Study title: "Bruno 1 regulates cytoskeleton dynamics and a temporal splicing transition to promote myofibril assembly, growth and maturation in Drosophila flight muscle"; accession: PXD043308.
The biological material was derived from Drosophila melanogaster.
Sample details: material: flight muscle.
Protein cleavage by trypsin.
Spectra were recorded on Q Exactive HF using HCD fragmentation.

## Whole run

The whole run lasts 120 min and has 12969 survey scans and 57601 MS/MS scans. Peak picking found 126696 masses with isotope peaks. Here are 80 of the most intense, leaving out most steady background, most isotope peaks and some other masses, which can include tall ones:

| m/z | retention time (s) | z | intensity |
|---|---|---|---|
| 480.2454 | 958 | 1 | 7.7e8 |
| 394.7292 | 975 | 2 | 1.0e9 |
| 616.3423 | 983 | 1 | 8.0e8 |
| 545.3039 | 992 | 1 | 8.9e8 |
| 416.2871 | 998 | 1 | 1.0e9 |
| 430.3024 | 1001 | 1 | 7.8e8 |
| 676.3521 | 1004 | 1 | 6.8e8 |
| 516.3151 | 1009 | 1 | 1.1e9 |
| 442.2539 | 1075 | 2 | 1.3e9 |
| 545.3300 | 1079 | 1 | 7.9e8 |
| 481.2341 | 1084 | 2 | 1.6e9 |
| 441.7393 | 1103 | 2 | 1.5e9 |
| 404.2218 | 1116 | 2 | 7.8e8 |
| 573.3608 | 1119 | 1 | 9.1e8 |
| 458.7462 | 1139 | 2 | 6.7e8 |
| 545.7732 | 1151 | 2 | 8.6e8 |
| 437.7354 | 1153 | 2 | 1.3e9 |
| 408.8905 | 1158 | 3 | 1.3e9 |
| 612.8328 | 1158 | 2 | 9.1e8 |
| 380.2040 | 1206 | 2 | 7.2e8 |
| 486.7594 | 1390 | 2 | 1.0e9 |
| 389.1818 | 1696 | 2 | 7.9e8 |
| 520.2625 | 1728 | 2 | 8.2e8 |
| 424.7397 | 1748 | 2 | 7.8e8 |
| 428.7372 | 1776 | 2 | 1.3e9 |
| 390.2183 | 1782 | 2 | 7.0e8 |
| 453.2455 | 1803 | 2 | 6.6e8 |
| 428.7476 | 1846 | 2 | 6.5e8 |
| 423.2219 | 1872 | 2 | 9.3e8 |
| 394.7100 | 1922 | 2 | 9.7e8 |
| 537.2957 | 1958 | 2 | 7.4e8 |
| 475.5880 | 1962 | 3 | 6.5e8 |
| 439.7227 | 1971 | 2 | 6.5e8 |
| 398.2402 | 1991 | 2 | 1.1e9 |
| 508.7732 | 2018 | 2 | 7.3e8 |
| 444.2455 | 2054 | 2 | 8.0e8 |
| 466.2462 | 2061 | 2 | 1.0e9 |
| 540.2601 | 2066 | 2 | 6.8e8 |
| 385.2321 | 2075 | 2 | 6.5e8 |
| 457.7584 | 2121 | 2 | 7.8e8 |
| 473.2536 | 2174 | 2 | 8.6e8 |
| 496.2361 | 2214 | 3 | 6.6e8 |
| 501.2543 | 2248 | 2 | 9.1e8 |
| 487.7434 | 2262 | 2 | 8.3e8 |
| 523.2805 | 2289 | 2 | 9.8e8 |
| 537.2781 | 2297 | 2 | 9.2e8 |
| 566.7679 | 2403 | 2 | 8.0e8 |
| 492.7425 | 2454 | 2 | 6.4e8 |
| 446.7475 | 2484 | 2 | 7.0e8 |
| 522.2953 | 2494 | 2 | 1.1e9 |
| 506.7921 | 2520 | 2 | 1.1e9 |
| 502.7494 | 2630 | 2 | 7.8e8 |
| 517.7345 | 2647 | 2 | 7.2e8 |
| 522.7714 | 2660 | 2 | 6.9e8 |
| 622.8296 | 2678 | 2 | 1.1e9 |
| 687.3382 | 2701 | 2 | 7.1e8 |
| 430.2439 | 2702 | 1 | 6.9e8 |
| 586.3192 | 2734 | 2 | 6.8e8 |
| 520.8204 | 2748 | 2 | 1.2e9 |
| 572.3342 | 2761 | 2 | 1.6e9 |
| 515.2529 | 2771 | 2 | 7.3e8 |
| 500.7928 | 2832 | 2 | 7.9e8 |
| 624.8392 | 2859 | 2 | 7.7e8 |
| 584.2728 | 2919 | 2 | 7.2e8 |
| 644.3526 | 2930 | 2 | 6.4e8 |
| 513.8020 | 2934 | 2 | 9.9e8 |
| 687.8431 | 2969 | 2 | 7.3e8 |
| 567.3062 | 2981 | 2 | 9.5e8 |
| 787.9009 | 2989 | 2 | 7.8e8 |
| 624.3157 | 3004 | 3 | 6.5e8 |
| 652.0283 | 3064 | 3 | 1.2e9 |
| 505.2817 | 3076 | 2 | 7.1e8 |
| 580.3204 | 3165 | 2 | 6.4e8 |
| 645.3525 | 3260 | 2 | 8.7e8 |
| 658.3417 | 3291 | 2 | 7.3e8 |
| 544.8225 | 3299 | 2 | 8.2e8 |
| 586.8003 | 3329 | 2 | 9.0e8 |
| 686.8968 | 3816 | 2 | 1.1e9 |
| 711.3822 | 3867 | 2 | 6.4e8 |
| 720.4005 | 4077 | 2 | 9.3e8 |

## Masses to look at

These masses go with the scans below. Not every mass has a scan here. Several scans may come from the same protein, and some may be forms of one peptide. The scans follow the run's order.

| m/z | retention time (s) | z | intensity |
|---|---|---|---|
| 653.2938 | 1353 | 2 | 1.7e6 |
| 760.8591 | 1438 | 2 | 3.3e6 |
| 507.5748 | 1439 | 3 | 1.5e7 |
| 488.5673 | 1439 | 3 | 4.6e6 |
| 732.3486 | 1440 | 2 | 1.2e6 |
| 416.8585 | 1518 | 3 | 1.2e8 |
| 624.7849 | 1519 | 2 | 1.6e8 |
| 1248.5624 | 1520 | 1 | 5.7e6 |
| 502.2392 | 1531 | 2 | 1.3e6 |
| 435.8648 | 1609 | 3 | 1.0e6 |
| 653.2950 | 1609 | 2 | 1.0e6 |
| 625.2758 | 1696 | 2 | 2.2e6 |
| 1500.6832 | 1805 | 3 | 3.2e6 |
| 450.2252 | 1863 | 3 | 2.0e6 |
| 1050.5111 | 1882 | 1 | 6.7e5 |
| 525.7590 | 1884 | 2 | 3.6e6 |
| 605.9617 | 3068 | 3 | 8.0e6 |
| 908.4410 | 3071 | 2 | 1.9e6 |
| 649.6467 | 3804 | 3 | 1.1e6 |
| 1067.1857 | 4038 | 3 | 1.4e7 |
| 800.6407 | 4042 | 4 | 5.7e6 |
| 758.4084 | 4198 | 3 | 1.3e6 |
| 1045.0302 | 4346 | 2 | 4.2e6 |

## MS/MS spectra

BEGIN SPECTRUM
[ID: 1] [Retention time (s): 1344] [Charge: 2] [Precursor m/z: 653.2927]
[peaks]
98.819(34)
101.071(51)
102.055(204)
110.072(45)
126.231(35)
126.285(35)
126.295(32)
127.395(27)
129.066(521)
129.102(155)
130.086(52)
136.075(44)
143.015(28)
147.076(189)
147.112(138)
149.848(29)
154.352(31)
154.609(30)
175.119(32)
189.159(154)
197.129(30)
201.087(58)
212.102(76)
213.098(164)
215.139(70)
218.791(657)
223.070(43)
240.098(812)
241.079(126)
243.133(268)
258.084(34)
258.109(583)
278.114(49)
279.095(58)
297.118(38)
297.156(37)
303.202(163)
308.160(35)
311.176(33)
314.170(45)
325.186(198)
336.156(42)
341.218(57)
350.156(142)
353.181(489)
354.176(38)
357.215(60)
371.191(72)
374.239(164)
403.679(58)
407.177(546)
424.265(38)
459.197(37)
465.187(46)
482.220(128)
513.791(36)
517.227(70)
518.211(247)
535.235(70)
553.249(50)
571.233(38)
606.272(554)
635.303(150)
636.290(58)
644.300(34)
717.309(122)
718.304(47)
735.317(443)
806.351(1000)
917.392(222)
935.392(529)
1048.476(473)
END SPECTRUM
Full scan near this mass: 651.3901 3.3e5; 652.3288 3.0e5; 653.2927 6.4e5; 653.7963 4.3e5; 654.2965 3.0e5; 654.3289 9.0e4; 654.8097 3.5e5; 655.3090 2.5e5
Rank 1: EQLEAEAQGHH[+57.0215] (prob. 0.75); alternatively other (prob. 0.25)
From: ATP synthase subunit d, mitochondrial (ATPsynD, Q24251), if the peptide is right
Assignments:
- 101.071: imm Q
- 102.055: a1
- 110.072: imm H
- 201.087: EA internal
- 213.098: y1
- 215.139: LE-CO internal
- 240.098: b2-H2O
- 241.079: b2-NH3
- 243.133: LE internal
- 258.109: b2
- 314.170: LEA internal
- 350.156: y2
- 353.181: b3-H2O
- 371.191: b3
- 403.679: y7++
- 407.177: y3
- 459.197: y8-H2O++
- 482.220: b4-H2O
- 517.227: y4-H2O
- 518.211: y4-NH3
- 535.235: y4
- 606.272: y5
- 717.309: y6-H2O
- 735.317: y6
- 806.351: y7
- 935.392: y8
- 1048.476: y9

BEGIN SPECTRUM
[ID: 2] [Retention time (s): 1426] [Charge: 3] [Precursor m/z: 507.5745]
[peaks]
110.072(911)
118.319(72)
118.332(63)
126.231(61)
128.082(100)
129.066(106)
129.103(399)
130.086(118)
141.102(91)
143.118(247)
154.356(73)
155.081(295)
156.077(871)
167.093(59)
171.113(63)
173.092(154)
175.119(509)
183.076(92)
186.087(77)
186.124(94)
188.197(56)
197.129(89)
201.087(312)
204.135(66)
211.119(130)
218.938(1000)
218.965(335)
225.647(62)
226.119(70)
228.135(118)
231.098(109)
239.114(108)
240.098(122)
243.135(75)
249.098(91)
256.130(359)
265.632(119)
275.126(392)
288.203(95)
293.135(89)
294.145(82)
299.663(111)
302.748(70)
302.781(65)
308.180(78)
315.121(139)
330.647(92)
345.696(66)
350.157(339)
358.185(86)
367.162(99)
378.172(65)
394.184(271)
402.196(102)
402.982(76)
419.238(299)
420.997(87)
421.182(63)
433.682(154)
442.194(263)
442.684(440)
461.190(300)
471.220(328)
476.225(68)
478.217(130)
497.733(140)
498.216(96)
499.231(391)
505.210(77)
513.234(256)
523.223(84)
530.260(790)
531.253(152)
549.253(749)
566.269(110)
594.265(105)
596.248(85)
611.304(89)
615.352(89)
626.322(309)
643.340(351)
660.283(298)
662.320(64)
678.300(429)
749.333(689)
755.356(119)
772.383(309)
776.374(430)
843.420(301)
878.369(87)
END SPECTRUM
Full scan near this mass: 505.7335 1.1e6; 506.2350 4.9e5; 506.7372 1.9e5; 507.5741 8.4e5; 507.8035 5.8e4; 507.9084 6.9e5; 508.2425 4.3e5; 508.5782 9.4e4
Rank 1: SK[+57.0215]EQLEAEAQGHH (prob. 0.40); alternatively [+57.0215]-SKEQLEAEAQGHH (prob. 0.35); alternatively other (prob. 0.25)
From: ATP synthase subunit d, mitochondrial (ATPsynD, Q24251), if the peptide is right
Assignments for the leading candidate:
- 110.072: imm H
- 156.077: y1
- 173.092: EA-CO internal
- 183.076: EA-H2O internal
- 186.087: QG internal
- 201.087: EA internal
- 231.098: y4-NH3++
- 243.135: LE internal
- 256.130: b2-NH3
- 265.632: b4++
- 275.126: y5++
- 293.135: y2
- 330.647: y6-H2O++
- 350.157: y3
- 394.184: AQGH internal
- 402.196: b3
- 461.190: y4-NH3
- 478.217: y4
- 513.234: b4-NH3
- 530.260: b4
- 549.253: y5
- 626.322: b5-NH3
- 643.340: b5
- 660.283: y6-H2O
- 678.300: y6
- 749.333: y7
- 755.356: b6-NH3
- 772.383: b6
- 843.420: b7
- 878.369: y8

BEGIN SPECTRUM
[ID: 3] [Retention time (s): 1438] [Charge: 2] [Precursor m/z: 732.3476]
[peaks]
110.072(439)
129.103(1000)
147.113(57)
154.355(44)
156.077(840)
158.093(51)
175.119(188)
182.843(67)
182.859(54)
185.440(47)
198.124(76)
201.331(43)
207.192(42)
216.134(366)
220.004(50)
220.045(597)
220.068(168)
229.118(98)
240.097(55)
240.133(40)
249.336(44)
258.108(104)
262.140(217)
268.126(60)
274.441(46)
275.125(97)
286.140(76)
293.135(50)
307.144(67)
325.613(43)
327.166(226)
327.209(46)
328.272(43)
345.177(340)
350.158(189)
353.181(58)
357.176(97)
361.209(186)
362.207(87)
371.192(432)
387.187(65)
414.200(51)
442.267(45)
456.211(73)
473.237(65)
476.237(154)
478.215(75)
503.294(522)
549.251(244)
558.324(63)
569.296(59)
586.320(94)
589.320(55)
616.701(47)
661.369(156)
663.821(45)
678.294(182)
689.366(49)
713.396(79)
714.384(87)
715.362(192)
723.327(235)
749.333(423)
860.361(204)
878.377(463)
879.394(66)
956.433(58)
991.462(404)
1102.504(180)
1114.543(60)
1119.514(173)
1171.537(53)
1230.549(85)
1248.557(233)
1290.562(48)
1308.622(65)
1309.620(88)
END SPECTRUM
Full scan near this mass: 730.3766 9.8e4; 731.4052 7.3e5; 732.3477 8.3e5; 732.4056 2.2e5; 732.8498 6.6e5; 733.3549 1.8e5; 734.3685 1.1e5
Rank 1: SKEQLEAEAQGHH (prob. 0.99)
From: ATP synthase subunit d, mitochondrial (ATPsynD, Q24251)
Assignments:
- 110.072: imm H
- 156.077: y1
- 198.124: b2-H2O
- 216.134: b2
- 240.097: EQ-H2O internal
- 258.108: EQ internal
- 275.125: y2-H2O
- 293.135: y2
- 327.166: b3-H2O
- 345.177: b3
- 350.158: y3
- 353.181: EQL-H2O internal
- 371.192: EQL internal
- 456.211: b4-NH3
- 473.237: b4
- 478.215: y4
- 549.251: y5
- 558.324: a5
- 569.296: b5-NH3
- 586.320: b5
- 678.294: y6
- 715.362: b6
- 749.333: y7
- 860.361: y8-H2O
- 878.377: y8
- 991.462: y9
- 1102.504: y10-NH3
- 1114.543: b10
- 1119.514: y10
- 1230.549: y11-H2O
- 1248.557: y11
- 1308.622: b12
- 1309.620: b12 iso1

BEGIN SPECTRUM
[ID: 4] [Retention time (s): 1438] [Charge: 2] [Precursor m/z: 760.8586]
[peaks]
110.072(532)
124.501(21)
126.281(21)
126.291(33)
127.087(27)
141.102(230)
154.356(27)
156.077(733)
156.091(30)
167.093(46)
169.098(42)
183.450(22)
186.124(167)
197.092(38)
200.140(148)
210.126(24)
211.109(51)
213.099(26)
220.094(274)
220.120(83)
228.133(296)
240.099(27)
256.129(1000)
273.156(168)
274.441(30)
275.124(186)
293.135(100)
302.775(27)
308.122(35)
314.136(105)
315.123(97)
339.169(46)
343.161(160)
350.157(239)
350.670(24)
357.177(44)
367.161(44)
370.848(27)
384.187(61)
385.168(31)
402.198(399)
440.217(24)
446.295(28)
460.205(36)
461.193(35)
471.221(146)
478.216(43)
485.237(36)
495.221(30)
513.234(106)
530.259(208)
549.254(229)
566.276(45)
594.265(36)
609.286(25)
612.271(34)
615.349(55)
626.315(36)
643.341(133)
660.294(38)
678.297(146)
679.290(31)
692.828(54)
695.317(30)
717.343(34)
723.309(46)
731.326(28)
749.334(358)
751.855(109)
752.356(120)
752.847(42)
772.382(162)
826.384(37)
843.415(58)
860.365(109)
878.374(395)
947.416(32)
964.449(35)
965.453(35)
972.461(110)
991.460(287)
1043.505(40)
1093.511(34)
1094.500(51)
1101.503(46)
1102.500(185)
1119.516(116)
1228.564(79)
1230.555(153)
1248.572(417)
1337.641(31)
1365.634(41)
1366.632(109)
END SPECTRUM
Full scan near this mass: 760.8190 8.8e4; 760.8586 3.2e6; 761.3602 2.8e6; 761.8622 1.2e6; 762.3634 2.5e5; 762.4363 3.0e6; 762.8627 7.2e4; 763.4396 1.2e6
Compared with scan 3, this peptide measures about 57.02 Da heavier. Recurring here: scan 3's y4, y5, y6, y7, y8, y9, y10 and y11. Shifted by that mass: scan 3's b2 to 273.156, b3 to 402.198, b4 to 530.259, b5 to 643.341, b6 to 772.382.
Rank 1: SK[+57.0215]EQLEAEAQGHH (prob. 0.70); alternatively other (prob. 0.30)
From: ATP synthase subunit d, mitochondrial (ATPsynD, Q24251), if the peptide is right
Assignments:
- 110.072: imm H
- 156.077: y1
- 256.129: b2-NH3
- 273.156: b2
- 275.124: y2-H2O
- 293.135: y2
- 350.157: y3
- 384.187: b3-H2O
- 385.168: b3-NH3
- 402.198: b3
- 460.205: y4-H2O
- 461.193: y4-NH3
- 478.216: y4
- 513.234: b4-NH3
- 530.259: b4
- 549.254: y5
- 615.349: a5
- 626.315: b5-NH3
- 643.341: b5
- 678.297: y6
- 717.343: y12++
- 731.326: y7-H2O
- 749.334: y7
- 751.855: p-H2O++
- 752.356: p-H2O++ iso1
- 772.382: b6
- 826.384: b7-NH3
- 843.415: b7
- 860.365: y8-H2O
- 878.374: y8
- 972.461: b8
- 991.460: y9
- 1043.505: b9
- 1101.503: y10-H2O
- 1102.500: y10-NH3
- 1119.516: y10
- 1230.555: y11-H2O
- 1248.572: y11
- 1337.641: a12
- 1365.634: b12

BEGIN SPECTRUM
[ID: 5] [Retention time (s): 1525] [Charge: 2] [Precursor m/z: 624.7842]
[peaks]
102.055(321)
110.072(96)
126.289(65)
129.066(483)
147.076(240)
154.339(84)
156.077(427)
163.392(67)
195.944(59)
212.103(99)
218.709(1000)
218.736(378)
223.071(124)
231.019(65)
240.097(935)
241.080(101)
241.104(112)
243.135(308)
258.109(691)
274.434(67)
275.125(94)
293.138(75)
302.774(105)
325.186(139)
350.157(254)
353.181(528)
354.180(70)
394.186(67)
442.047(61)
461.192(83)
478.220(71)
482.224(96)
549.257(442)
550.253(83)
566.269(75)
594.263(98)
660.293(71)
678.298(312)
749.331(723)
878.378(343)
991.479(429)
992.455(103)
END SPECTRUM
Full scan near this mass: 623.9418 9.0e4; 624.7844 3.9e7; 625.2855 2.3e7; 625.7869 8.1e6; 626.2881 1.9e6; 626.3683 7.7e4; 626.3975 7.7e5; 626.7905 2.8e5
Relative to scan 3, this peptide measures about 215.13 Da lighter. The peaks in common include that scan's y2, y3, y4, y5, y6, y7, y8 and y9. Shifted by that mass: that scan's b4 to 258.109 (b2 here).
Rank 1: EQLEAEAQGHH (prob. 0.99)
From: ATP synthase subunit d, mitochondrial (ATPsynD, Q24251)
Assignments:
- 102.055: a1
- 110.072: imm H
- 156.077: y1
- 240.097: b2-H2O
- 241.080: b2-NH3
- 243.135: LE internal
- 258.109: b2
- 275.125: y5++
- 293.138: y2
- 350.157: y3
- 353.181: b3-H2O
- 394.186: AQGH internal
- 461.192: y4-NH3
- 478.220: y4
- 482.224: b4-H2O
- 549.257: y5
- 660.293: y6-H2O
- 678.298: y6
- 749.331: y7
- 878.378: y8
- 991.479: y9

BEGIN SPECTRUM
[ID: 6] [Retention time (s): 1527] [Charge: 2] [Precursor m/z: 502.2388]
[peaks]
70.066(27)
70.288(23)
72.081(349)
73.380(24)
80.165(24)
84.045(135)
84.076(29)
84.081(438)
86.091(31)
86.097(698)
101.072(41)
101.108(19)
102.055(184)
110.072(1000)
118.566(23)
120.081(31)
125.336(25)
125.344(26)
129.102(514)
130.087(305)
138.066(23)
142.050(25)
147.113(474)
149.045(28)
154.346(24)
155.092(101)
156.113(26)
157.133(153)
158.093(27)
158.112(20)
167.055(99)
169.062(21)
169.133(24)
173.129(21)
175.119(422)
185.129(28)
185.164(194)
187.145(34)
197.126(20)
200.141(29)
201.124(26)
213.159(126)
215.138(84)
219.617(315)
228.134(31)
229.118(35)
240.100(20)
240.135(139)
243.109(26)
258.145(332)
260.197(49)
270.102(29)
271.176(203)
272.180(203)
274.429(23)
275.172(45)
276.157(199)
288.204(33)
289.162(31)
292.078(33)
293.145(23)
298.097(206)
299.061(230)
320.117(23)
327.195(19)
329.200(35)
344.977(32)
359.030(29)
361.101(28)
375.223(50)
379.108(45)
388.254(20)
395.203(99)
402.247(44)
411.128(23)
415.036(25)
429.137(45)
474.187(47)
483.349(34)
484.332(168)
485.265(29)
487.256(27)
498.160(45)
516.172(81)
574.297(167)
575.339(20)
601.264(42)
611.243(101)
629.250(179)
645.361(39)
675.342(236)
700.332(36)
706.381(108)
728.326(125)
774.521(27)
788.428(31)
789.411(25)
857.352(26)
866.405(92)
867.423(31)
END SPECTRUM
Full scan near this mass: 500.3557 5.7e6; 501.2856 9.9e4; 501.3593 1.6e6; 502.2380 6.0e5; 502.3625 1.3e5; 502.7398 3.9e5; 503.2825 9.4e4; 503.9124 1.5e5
Rank 1: HC[+57.0215]MSLVEK (prob. 0.99)
From: NADH dehydrogenase (ubiquinone) complex I, assembly factor 6 homolog (sicily, Q9VYS5)
Assignments:
- 72.081: imm V
- 84.045: imm E-H2O
- 84.081: imm K-NH3
- 86.097: imm L/I
- 101.108: imm K
- 102.055: imm E
- 110.072: imm H
- 129.102: y1-H2O
- 130.087: y1-NH3
- 147.113: y1
- 173.129: SL-CO internal
- 185.164: LV-CO internal
- 201.124: SL internal
- 213.159: LV internal
- 229.118: VE internal
- 258.145: y2-H2O
- 270.102: a2
- 276.157: y2
- 292.078: C[+57.0215]M internal
- 298.097: b2
- 361.101: C[+57.0215]MS-H2O internal
- 375.223: y3
- 379.108: C[+57.0215]MS internal
- 411.128: b3-H2O
- 429.137: b3
- 498.160: b4-H2O
- 516.172: b4
- 575.339: y5
- 611.243: b5-H2O
- 629.250: b5
- 706.381: y6
- 728.326: b6
- 857.352: b7
- 866.405: y7

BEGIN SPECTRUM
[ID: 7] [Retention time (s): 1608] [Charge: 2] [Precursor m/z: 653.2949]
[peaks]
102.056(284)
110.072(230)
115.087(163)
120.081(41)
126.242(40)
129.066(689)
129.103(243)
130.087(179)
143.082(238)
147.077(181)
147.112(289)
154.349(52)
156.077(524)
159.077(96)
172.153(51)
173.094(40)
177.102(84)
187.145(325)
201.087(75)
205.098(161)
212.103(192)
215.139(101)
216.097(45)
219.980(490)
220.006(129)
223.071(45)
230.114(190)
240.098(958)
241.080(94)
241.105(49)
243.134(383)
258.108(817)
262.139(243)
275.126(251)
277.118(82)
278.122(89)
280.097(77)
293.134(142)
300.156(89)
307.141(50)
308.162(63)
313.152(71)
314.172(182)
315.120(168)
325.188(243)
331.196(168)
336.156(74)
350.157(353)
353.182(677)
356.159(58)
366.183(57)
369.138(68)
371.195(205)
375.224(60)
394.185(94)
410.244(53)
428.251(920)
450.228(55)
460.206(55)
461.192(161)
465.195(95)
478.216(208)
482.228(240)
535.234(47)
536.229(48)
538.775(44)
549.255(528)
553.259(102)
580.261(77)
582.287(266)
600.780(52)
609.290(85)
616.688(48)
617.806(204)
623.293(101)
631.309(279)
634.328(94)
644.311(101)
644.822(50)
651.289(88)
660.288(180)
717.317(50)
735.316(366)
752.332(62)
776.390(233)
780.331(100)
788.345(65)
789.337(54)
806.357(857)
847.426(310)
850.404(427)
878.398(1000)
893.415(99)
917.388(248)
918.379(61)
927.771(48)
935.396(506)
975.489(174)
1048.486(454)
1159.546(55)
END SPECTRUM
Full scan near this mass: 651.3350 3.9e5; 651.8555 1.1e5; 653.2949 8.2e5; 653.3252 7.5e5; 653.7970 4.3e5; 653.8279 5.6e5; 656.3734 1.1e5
Against scan 5, this peptide measures about 57.02 Da heavier. The peaks in common include that scan's b2, y1, y2, y3, y4, y5 and y5++. Shifted by that mass: that scan's y6 to 735.316, y7 to 806.357, y8 to 935.396, y9 to 1048.486.
Rank 1: EQLEAE[+57.0215]AQGHH (prob. 0.90)
From: ATP synthase subunit d, mitochondrial (ATPsynD, Q24251)
Assignments:
- 102.056: a1
- 110.072: imm H
- 156.077: y1
- 173.094: EA-CO internal
- 201.087: EA internal
- 215.139: LE-CO internal
- 230.114: a2
- 240.098: b2-H2O
- 241.080: b2-NH3
- 243.134: LE internal
- 258.108: b2
- 275.126: y5++
- 293.134: y2
- 314.172: LEA internal
- 350.157: y3
- 353.182: b3-H2O
- 371.195: b3
- 394.185: AQGH internal
- 460.206: y4-H2O
- 461.192: y4-NH3
- 478.216: y4
- 482.228: b4-H2O
- 549.255: y5
- 553.259: b5-H2O
- 580.261: y10-NH3++
- 717.317: y6-H2O
- 735.316: y6
- 788.345: y7-H2O
- 789.337: y7-NH3
- 806.357: y7
- 917.388: y8-H2O
- 918.379: y8-NH3
- 935.396: y8
- 1048.486: y9

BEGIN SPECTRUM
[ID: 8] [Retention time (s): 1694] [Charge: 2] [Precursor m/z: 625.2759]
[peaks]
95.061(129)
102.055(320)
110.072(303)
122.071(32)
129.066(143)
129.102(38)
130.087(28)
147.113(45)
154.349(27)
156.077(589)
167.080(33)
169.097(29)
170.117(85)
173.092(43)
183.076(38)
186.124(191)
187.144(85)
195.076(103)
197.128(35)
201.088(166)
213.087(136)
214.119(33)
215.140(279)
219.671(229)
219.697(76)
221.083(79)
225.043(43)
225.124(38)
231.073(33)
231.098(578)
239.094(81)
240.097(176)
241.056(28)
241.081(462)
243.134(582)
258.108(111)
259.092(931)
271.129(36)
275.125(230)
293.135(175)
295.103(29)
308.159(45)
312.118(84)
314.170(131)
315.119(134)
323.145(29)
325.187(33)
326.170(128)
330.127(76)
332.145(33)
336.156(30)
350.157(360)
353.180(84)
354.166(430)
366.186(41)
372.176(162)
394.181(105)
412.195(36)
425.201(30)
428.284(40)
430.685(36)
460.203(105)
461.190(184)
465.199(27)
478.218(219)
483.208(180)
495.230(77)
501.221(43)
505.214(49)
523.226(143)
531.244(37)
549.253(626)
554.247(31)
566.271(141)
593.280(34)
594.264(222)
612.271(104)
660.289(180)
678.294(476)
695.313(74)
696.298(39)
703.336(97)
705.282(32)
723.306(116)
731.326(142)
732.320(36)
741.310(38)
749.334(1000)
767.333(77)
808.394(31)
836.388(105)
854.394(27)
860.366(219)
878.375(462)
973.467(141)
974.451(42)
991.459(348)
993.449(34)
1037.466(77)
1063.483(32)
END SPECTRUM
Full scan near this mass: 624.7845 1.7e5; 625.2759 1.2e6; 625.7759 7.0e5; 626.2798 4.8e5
Relative to scan 5, the neutral mass is about 0.98 Da heavier. The peaks in common include that scan's y2, y3, y4, y5, y6, y7, y8 and y9. Shifted by that mass: that scan's b2 to 259.092.
Rank 1: EQ[+0.9840]LEAEAQGHH (prob. 0.95)
From: ATP synthase subunit d, mitochondrial (ATPsynD, Q24251)
Assignments:
- 102.055: a1
- 110.072: imm H
- 156.077: y1
- 173.092: EA-CO internal
- 183.076: EA-H2O internal
- 201.088: EA internal
- 215.140: Q[+0.9840]L-CO internal
- 231.098: a2
- 241.081: b2-H2O
- 243.134: Q[+0.9840]L internal
- 259.092: b2
- 275.125: y2-H2O
- 293.135: y2
- 312.118: EAE-H2O internal
- 314.170: LEA internal
- 323.145: QGH internal
- 330.127: EAE internal
- 332.145: y3-H2O
- 350.157: y3
- 354.166: b3-H2O
- 372.176: b3
- 394.181: AQGH internal
- 430.685: y8-H2O++
- 460.203: y4-H2O
- 461.190: y4-NH3
- 478.218: y4
- 483.208: b4-H2O
- 501.221: b4
- 549.253: y5
- 554.247: b5-H2O
- 660.289: y6-H2O
- 678.294: y6
- 731.326: y7-H2O
- 749.334: y7
- 860.366: y8-H2O
- 878.375: y8
- 991.459: y9

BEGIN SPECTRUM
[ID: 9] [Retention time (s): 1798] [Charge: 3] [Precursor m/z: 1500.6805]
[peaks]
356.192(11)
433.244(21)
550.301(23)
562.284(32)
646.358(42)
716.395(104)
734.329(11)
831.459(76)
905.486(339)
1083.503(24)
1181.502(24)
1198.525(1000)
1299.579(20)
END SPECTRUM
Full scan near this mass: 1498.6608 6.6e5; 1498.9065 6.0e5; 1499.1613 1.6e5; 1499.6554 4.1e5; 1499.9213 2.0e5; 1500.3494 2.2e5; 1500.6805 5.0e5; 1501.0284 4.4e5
Rank 1: unknown

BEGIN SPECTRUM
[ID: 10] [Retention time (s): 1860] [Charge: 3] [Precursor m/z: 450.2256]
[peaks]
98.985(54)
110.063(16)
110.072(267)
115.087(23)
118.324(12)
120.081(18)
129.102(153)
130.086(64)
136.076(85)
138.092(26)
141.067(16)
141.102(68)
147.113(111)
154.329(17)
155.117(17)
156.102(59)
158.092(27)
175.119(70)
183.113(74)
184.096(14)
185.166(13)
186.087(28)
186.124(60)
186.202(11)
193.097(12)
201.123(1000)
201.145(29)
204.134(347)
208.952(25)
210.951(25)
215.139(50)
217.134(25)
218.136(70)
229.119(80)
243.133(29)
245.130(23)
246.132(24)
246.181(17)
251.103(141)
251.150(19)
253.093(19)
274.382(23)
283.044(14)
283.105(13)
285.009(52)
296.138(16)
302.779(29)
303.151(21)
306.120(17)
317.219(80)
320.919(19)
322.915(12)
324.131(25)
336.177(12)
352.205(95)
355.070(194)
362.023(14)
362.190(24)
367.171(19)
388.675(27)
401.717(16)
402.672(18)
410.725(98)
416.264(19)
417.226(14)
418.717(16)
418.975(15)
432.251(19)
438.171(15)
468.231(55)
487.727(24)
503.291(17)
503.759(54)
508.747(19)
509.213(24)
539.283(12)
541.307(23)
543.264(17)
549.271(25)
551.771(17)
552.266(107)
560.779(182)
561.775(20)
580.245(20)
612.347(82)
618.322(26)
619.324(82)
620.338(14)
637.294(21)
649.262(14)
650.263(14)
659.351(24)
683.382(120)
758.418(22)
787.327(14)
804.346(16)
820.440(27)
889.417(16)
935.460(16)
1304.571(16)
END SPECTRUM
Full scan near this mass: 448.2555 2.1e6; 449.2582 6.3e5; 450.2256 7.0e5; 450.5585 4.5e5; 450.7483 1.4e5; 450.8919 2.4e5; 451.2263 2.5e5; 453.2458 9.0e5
Rank 1: DLNADHAASHLGK (prob. 0.99)
From: NADH dehydrogenase (ubiquinone) complex I, assembly factor 6 homolog (sicily, Q9VYS5)
Assignments:
- 110.072: imm H
- 129.102: y1-H2O
- 130.086: y1-NH3
- 147.113: y1
- 158.092: NA-CO internal
- 186.087: NA internal
- 186.124: y2-H2O
- 201.123: a2
- 204.134: y2
- 229.119: b2
- 251.150: HL internal
- 253.093: DH internal
- 296.138: ASH internal
- 317.219: y3
- 324.131: ADH internal
- 367.171: HAAS internal
- 401.717: y8-H2O++
- 410.725: y8++
- 438.171: NADH internal
- 503.759: y10++
- 541.307: y5
- 551.771: y11-H2O++
- 552.266: y11-NH3++
- 560.779: y11++
- 612.347: y6
- 649.262: b6-NH3
- 683.382: y7
- 820.440: y8
- 935.460: y9

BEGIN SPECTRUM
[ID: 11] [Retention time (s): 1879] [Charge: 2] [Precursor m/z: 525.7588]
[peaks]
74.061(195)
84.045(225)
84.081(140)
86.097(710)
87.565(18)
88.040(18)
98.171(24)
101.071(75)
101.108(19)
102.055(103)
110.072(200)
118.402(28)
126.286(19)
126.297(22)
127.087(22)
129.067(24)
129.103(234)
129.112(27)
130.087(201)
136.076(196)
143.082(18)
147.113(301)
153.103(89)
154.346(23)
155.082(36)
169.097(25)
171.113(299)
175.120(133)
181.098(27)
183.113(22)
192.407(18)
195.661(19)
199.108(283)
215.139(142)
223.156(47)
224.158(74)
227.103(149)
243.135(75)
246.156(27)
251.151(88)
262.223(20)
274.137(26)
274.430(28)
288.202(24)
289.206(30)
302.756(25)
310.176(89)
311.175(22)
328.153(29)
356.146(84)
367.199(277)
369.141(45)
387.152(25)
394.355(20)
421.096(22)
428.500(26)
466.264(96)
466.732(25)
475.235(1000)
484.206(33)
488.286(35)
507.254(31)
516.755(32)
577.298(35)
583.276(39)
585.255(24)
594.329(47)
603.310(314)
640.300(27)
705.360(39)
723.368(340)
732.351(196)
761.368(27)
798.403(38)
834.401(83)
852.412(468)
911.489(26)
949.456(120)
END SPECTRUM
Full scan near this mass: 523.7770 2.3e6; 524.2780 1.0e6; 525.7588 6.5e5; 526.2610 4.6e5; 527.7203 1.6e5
Rank 1: TPEEQVGYK (prob. 0.99)
From: ATP synthase subunit d, mitochondrial (ATPsynD, Q24251)
Assignments:
- 74.061: a1
- 84.045: imm E-H2O
- 84.081: imm K-NH3
- 101.071: imm Q
- 101.108: imm K
- 102.055: imm E
- 129.103: y1-H2O
- 130.087: y1-NH3
- 136.076: imm Y
- 147.113: y1
- 171.113: a2
- 181.098: b2-H2O
- 199.108: b2
- 227.103: PE internal
- 310.176: y2
- 328.153: b3
- 356.146: PEE internal
- 367.199: y3
- 369.141: EEQ-H2O internal
- 387.152: EEQ internal
- 466.264: y4
- 475.235: y8++
- 484.206: PEEQ internal
- 516.755: p-H2O++
- 577.298: y5-NH3
- 583.276: PEEQV internal
- 585.255: b5
- 594.329: y5
- 640.300: PEEQVG internal
- 705.360: y6-H2O
- 723.368: y6
- 834.401: y7-H2O
- 852.412: y7
- 949.456: y8

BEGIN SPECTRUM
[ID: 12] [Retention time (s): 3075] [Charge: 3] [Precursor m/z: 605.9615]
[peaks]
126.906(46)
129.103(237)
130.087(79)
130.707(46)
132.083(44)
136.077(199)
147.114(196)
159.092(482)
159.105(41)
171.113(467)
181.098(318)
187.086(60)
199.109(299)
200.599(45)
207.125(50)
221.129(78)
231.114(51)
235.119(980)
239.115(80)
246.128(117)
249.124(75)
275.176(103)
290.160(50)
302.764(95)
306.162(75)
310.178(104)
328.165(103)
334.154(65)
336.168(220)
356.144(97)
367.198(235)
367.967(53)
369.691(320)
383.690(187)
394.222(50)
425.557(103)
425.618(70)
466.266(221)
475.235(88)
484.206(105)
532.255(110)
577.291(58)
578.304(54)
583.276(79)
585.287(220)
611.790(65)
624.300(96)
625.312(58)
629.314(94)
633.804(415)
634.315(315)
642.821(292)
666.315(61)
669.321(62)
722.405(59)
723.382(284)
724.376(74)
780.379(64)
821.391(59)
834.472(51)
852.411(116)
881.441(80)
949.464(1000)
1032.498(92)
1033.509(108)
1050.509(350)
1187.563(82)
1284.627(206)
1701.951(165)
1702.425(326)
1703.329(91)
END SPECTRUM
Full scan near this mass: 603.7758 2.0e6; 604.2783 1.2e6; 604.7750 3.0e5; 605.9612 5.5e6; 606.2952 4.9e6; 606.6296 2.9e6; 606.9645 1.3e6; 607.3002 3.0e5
Against scan 11, this peptide measures about 765.36 Da heavier. Recurring here: scan 11's y1, y2, y3, y4, y7, y8 and y8++.
Rank 1: PTFWPHTPEEQVGYK (prob. 0.99)
From: ATP synthase subunit d, mitochondrial (ATPsynD, Q24251)
Assignments:
- 129.103: y1-H2O
- 130.087: y1-NH3
- 136.077: imm Y
- 147.114: y1
- 159.092: imm W
- 171.113: a2
- 181.098: b2-H2O
- 199.109: b2
- 207.125: PH-CO internal
- 221.129: TF-CO internal
- 231.114: TF-H2O internal
- 235.119: PH internal
- 239.115: HT internal
- 249.124: TF internal
- 306.162: FW-CO internal
- 310.178: y2
- 328.165: b3-H2O
- 334.154: FW internal
- 336.168: PHT internal
- 356.144: PEE internal
- 367.198: y3
- 383.690: b6++
- 466.266: y4
- 475.235: y8++
- 484.206: PEEQ internal
- 532.255: b4
- 577.291: y5-NH3
- 583.276: PEEQV internal
- 585.287: y10-H2O++
- 611.790: b10++
- 629.314: b5
- 633.804: y11-H2O++
- 642.821: y11++
- 852.411: y7
- 949.464: y8
- 1032.498: y9-H2O
- 1033.509: y9-H2O iso1
- 1050.509: y9
- 1187.563: y10
- 1284.627: y11

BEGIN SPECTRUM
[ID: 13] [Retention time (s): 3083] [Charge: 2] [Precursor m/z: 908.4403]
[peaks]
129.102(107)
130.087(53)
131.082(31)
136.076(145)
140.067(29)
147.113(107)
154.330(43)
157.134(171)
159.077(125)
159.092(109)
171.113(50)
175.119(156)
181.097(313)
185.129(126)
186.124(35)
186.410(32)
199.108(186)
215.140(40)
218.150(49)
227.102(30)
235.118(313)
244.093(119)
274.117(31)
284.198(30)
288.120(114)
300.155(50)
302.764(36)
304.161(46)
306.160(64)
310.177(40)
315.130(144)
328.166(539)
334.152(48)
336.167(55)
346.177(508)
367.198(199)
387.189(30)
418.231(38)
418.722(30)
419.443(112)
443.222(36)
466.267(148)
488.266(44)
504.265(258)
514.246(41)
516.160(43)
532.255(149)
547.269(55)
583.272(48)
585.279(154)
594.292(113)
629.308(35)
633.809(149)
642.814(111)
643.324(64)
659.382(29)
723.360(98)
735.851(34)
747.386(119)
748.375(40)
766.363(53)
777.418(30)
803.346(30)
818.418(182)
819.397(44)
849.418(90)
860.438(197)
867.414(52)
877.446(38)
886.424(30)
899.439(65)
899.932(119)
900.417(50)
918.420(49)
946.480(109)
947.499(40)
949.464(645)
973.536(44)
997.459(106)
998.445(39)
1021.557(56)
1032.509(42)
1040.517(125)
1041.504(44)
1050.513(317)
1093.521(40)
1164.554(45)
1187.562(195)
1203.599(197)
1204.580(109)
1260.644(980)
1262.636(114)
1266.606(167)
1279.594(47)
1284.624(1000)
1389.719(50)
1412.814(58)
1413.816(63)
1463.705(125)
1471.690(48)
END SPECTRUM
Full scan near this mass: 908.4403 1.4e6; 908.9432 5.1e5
The same neutral mass as scan 12, at another charge and at about the same time. The peaks in common include that scan's y2, y3, y4, y8, y9, y10, y11 and y11++.
Rank 1: PTFWPHTPEEQVGYK (prob. 0.99)
From: ATP synthase subunit d, mitochondrial (ATPsynD, Q24251)
Assignments:
- 129.102: y1-H2O
- 130.087: y1-NH3
- 136.076: imm Y
- 147.113: y1
- 159.092: imm W
- 171.113: a2
- 181.097: b2-H2O
- 199.108: b2
- 227.102: PE internal
- 235.118: PH internal
- 310.177: y2
- 328.166: b3-H2O
- 336.167: PHT internal
- 346.177: b3
- 367.198: y3
- 466.267: y4
- 504.265: a4
- 514.246: b4-H2O
- 532.255: b4
- 583.272: PEEQV internal
- 585.279: y10-H2O++
- 594.292: y10++
- 629.308: b5
- 633.809: y11-H2O++
- 642.814: y11++
- 723.360: y6
- 735.851: y12++
- 766.363: b6
- 867.414: b7
- 899.439: p-H2O++
- 899.932: p-NH3++
- 949.464: y8
- 1032.509: y9-H2O
- 1050.513: y9
- 1093.521: b9
- 1187.562: y10
- 1266.606: y11-H2O
- 1284.624: y11

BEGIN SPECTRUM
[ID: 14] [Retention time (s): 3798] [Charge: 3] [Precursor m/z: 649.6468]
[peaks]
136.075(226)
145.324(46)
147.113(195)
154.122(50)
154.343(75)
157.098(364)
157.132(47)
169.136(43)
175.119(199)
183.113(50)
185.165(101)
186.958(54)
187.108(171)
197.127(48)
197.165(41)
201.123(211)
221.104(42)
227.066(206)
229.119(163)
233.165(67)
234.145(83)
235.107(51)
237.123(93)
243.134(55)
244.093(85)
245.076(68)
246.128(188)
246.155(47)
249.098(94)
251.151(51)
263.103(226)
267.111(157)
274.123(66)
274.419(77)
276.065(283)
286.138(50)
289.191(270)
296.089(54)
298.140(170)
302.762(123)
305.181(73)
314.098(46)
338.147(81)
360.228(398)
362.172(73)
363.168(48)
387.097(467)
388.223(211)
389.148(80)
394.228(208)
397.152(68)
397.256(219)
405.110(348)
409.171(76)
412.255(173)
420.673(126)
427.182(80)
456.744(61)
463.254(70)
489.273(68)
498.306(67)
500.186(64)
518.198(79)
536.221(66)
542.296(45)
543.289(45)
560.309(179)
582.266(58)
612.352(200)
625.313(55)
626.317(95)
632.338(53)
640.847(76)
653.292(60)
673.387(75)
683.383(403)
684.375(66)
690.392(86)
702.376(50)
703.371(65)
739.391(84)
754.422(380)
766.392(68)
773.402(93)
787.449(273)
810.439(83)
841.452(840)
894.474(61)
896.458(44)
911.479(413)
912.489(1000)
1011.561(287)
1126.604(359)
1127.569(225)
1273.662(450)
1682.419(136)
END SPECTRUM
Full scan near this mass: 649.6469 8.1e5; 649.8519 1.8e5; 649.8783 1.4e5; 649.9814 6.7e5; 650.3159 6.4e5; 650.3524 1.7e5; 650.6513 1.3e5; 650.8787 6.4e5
Rank 1: GVEDC[+57.0215]IFDVASAANTHLK (prob. 0.99)
From: NADH dehydrogenase (ubiquinone) complex I, assembly factor 6 homolog (sicily, Q9VYS5)
Assignments:
- 147.113: y1
- 157.098: b2
- 286.138: b3
- 362.172: FDV internal
- 387.097: EDC[+57.0215]-H2O internal
- 389.148: DC[+57.0215]I internal
- 397.256: y3
- 405.110: EDC[+57.0215] internal
- 456.744: y9++
- 498.306: y4
- 536.221: DC[+57.0215]IF internal
- 612.352: y5
- 683.383: y6
- 754.422: y7
- 841.452: y8
- 894.474: y9-H2O
- 912.489: y9
- 1011.561: y10
- 1273.662: y12

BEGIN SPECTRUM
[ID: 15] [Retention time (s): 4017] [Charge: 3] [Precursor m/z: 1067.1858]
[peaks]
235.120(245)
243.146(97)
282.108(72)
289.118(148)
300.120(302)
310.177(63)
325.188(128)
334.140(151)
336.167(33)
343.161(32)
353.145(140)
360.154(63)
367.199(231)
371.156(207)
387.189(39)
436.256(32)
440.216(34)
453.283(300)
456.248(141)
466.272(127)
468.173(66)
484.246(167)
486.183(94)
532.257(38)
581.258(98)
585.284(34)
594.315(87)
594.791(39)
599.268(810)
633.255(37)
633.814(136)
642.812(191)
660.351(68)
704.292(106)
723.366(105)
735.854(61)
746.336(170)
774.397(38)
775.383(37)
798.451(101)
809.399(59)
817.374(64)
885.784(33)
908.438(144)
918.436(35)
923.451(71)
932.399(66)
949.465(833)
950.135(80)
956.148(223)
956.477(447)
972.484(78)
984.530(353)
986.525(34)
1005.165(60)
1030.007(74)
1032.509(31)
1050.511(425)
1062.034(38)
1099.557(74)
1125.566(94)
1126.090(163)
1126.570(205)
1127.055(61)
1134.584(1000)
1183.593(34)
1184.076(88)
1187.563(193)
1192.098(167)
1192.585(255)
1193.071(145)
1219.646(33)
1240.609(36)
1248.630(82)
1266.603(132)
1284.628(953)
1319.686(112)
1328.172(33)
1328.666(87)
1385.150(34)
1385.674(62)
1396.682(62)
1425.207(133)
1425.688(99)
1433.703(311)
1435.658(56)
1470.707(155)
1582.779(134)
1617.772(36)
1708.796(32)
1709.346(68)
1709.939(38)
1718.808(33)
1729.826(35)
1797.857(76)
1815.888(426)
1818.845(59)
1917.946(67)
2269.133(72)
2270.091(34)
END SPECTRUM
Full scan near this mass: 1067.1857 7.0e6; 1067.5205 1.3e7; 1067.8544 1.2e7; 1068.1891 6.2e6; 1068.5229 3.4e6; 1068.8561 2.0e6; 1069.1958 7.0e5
Relative to scan 13, this peptide measures about 1383.67 Da heavier. The peaks in common include scan 13's y4, y6, y8, y9, y10, y11, y11++ and y12++. Shifted by that mass: scan 13's b2 to 1582.779 (b15 here), b3 to 1729.826 (b16 here).
Rank 1: DAFPDSALDPLNKPTFWPHTPEEQVGYK (prob. 0.99)
From: ATP synthase subunit d, mitochondrial (ATPsynD, Q24251)
Assignments:
- 235.120: PH internal
- 243.146: NK internal
- 282.108: PDS-H2O internal
- 300.120: PDS internal
- 310.177: y2
- 325.188: PLN internal
- 334.140: b3
- 336.167: PHT internal
- 360.154: FPD internal
- 367.199: y3
- 371.156: PDSA internal
- 387.189: DSAL internal
- 440.216: DPLN internal
- 453.283: PLNK internal
- 466.272: y4
- 532.257: PTFW internal
- 585.284: y10-H2O++
- 594.315: y5
- 599.268: PDSALD internal
- 633.255: b6
- 633.814: y11-H2O++
- 642.812: y11++
- 704.292: b7
- 723.366: y6
- 735.854: y12++
- 809.399: y13++
- 817.374: b8
- 908.438: y15++
- 932.399: b9
- 949.465: y8
- 972.484: y16++
- 1005.165: y26+++
- 1032.509: y9-H2O
- 1050.511: y9
- 1125.566: y19-H2O++
- 1134.584: y19++
- 1183.593: y20-NH3++
- 1187.563: y10
- 1192.098: y20++
- 1248.630: y21++
- 1266.603: y11-H2O
- 1284.628: y11
- 1425.207: y25-NH3++
- 1433.703: y25++
- 1470.707: y12
- 1582.779: b15
- 1617.772: y13
- 1718.808: y14
- 1729.826: b16
- 1797.857: y15-H2O
- 1815.888: y15

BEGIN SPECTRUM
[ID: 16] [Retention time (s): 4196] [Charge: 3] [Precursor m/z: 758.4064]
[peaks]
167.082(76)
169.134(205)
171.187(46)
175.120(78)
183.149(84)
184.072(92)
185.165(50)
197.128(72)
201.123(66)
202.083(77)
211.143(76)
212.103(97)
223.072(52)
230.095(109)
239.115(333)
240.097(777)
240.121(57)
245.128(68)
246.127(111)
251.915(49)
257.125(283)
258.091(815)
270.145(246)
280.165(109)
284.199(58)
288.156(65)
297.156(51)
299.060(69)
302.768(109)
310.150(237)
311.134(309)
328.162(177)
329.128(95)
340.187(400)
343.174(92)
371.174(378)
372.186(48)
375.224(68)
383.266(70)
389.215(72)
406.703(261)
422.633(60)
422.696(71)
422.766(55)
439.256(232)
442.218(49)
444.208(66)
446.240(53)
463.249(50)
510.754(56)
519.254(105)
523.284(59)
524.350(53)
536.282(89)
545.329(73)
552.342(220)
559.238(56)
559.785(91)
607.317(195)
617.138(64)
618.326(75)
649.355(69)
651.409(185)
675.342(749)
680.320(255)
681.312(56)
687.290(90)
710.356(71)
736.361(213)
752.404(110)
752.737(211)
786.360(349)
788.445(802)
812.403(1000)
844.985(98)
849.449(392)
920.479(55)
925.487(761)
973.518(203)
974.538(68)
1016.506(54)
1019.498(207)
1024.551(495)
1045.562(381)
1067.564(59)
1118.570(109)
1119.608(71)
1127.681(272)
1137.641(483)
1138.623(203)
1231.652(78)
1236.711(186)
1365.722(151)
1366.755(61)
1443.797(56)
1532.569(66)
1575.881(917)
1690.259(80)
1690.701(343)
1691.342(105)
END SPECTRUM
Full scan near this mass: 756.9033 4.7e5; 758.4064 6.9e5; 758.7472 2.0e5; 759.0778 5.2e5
Rank 1: QQAPC[+57.0215]IPLEVLVLHGVSQER (prob. 0.99)
From: NADH dehydrogenase (ubiquinone) complex I, assembly factor 6 homolog (sicily, Q9VYS5)
Assignments:
- 175.120: y1
- 183.149: IP-CO internal
- 211.143: IP internal
- 230.095: PC[+57.0215]-CO internal
- 239.115: b2-H2O
- 240.097: b2-NH3
- 257.125: b2
- 258.091: PC[+57.0215] internal
- 297.156: QAP internal
- 310.150: b3-H2O
- 311.134: b3-NH3
- 328.162: b3
- 329.128: APC[+57.0215] internal
- 340.187: PLE internal
- 371.174: PC[+57.0215]I internal
- 372.186: GVSQ internal
- 406.703: y7++
- 439.256: PLEV internal
- 444.208: VSQE internal
- 463.249: y8++
- 519.254: y4
- 552.342: PLEVL internal
- 618.326: y5
- 649.355: y17+++
- 651.409: PLEVLV internal
- 675.342: y6
- 680.320: b6-H2O
- 681.312: b6-NH3
- 710.356: PC[+57.0215]IPLE internal
- 752.404: p-H2O+++
- 752.737: p-NH3+++
- 788.445: y14++
- 812.403: y7
- 844.985: y15++
- 925.487: y8
- 973.518: y17++
- 1019.498: b9-H2O
- 1024.551: y9
- 1118.570: b10-H2O
- 1119.608: y10-H2O
- 1137.641: y10
- 1231.652: b11-H2O
- 1236.711: y11
- 1365.722: y12
- 1443.797: b13-H2O
- 1575.881: y14

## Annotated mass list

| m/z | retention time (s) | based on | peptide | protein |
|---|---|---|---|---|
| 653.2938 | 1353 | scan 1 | EQLEAEAQGHH[+57.0215] (uncertain) | ATPsynD, if the peptide is right |
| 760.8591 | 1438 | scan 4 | SK[+57.0215]EQLEAEAQGHH (uncertain) | ATPsynD, if the peptide is right |
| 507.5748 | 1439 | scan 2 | SK[+57.0215]EQLEAEAQGHH (only a guess) | ATPsynD, if the peptide is right |
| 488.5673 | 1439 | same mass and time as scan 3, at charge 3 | SKEQLEAEAQGHH | ATPsynD |
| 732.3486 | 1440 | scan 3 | SKEQLEAEAQGHH | ATPsynD |
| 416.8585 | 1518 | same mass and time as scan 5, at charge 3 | EQLEAEAQGHH | ATPsynD |
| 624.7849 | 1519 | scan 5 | EQLEAEAQGHH | ATPsynD |
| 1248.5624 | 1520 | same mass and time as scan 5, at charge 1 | EQLEAEAQGHH | ATPsynD |
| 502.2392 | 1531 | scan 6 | HC[+57.0215]MSLVEK | sicily |
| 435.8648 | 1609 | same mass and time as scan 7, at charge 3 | EQLEAE[+57.0215]AQGHH | ATPsynD |
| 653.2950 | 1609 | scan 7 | EQLEAE[+57.0215]AQGHH | ATPsynD |
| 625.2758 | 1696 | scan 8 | EQ[+0.9840]LEAEAQGHH | ATPsynD |
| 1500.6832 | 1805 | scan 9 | not assigned | - |
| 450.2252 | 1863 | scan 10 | DLNADHAASHLGK | sicily |
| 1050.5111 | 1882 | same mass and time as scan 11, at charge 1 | TPEEQVGYK | ATPsynD |
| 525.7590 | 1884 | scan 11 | TPEEQVGYK | ATPsynD |
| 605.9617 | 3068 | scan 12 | PTFWPHTPEEQVGYK | ATPsynD |
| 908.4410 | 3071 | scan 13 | PTFWPHTPEEQVGYK | ATPsynD |
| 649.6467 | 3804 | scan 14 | GVEDC[+57.0215]IFDVASAANTHLK | sicily |
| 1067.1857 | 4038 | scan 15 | DAFPDSALDPLNKPTFWPHTPEEQVGYK | ATPsynD |
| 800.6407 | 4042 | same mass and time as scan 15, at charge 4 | DAFPDSALDPLNKPTFWPHTPEEQVGYK | ATPsynD |
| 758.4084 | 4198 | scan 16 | QQAPC[+57.0215]IPLEVLVLHGVSQER | sicily |
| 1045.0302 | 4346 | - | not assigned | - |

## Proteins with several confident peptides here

- Scans 3, 5, 7, 8, 11, 12, 13 and 15: 5 peptides of ATP synthase subunit d, mitochondrial (ATPsynD, Q24251). These scans cover residues 138-178 of its 178 residues. Scans 1, 2 and 4 may belong here too.
- Scans 6, 10, 14 and 16: 4 peptides of NADH dehydrogenase (ubiquinone) complex I, assembly factor 6 homolog (sicily, Q9VYS5). These scans cover residues 55-62, 197-209, 226-245 and 255-272 of its 334 residues.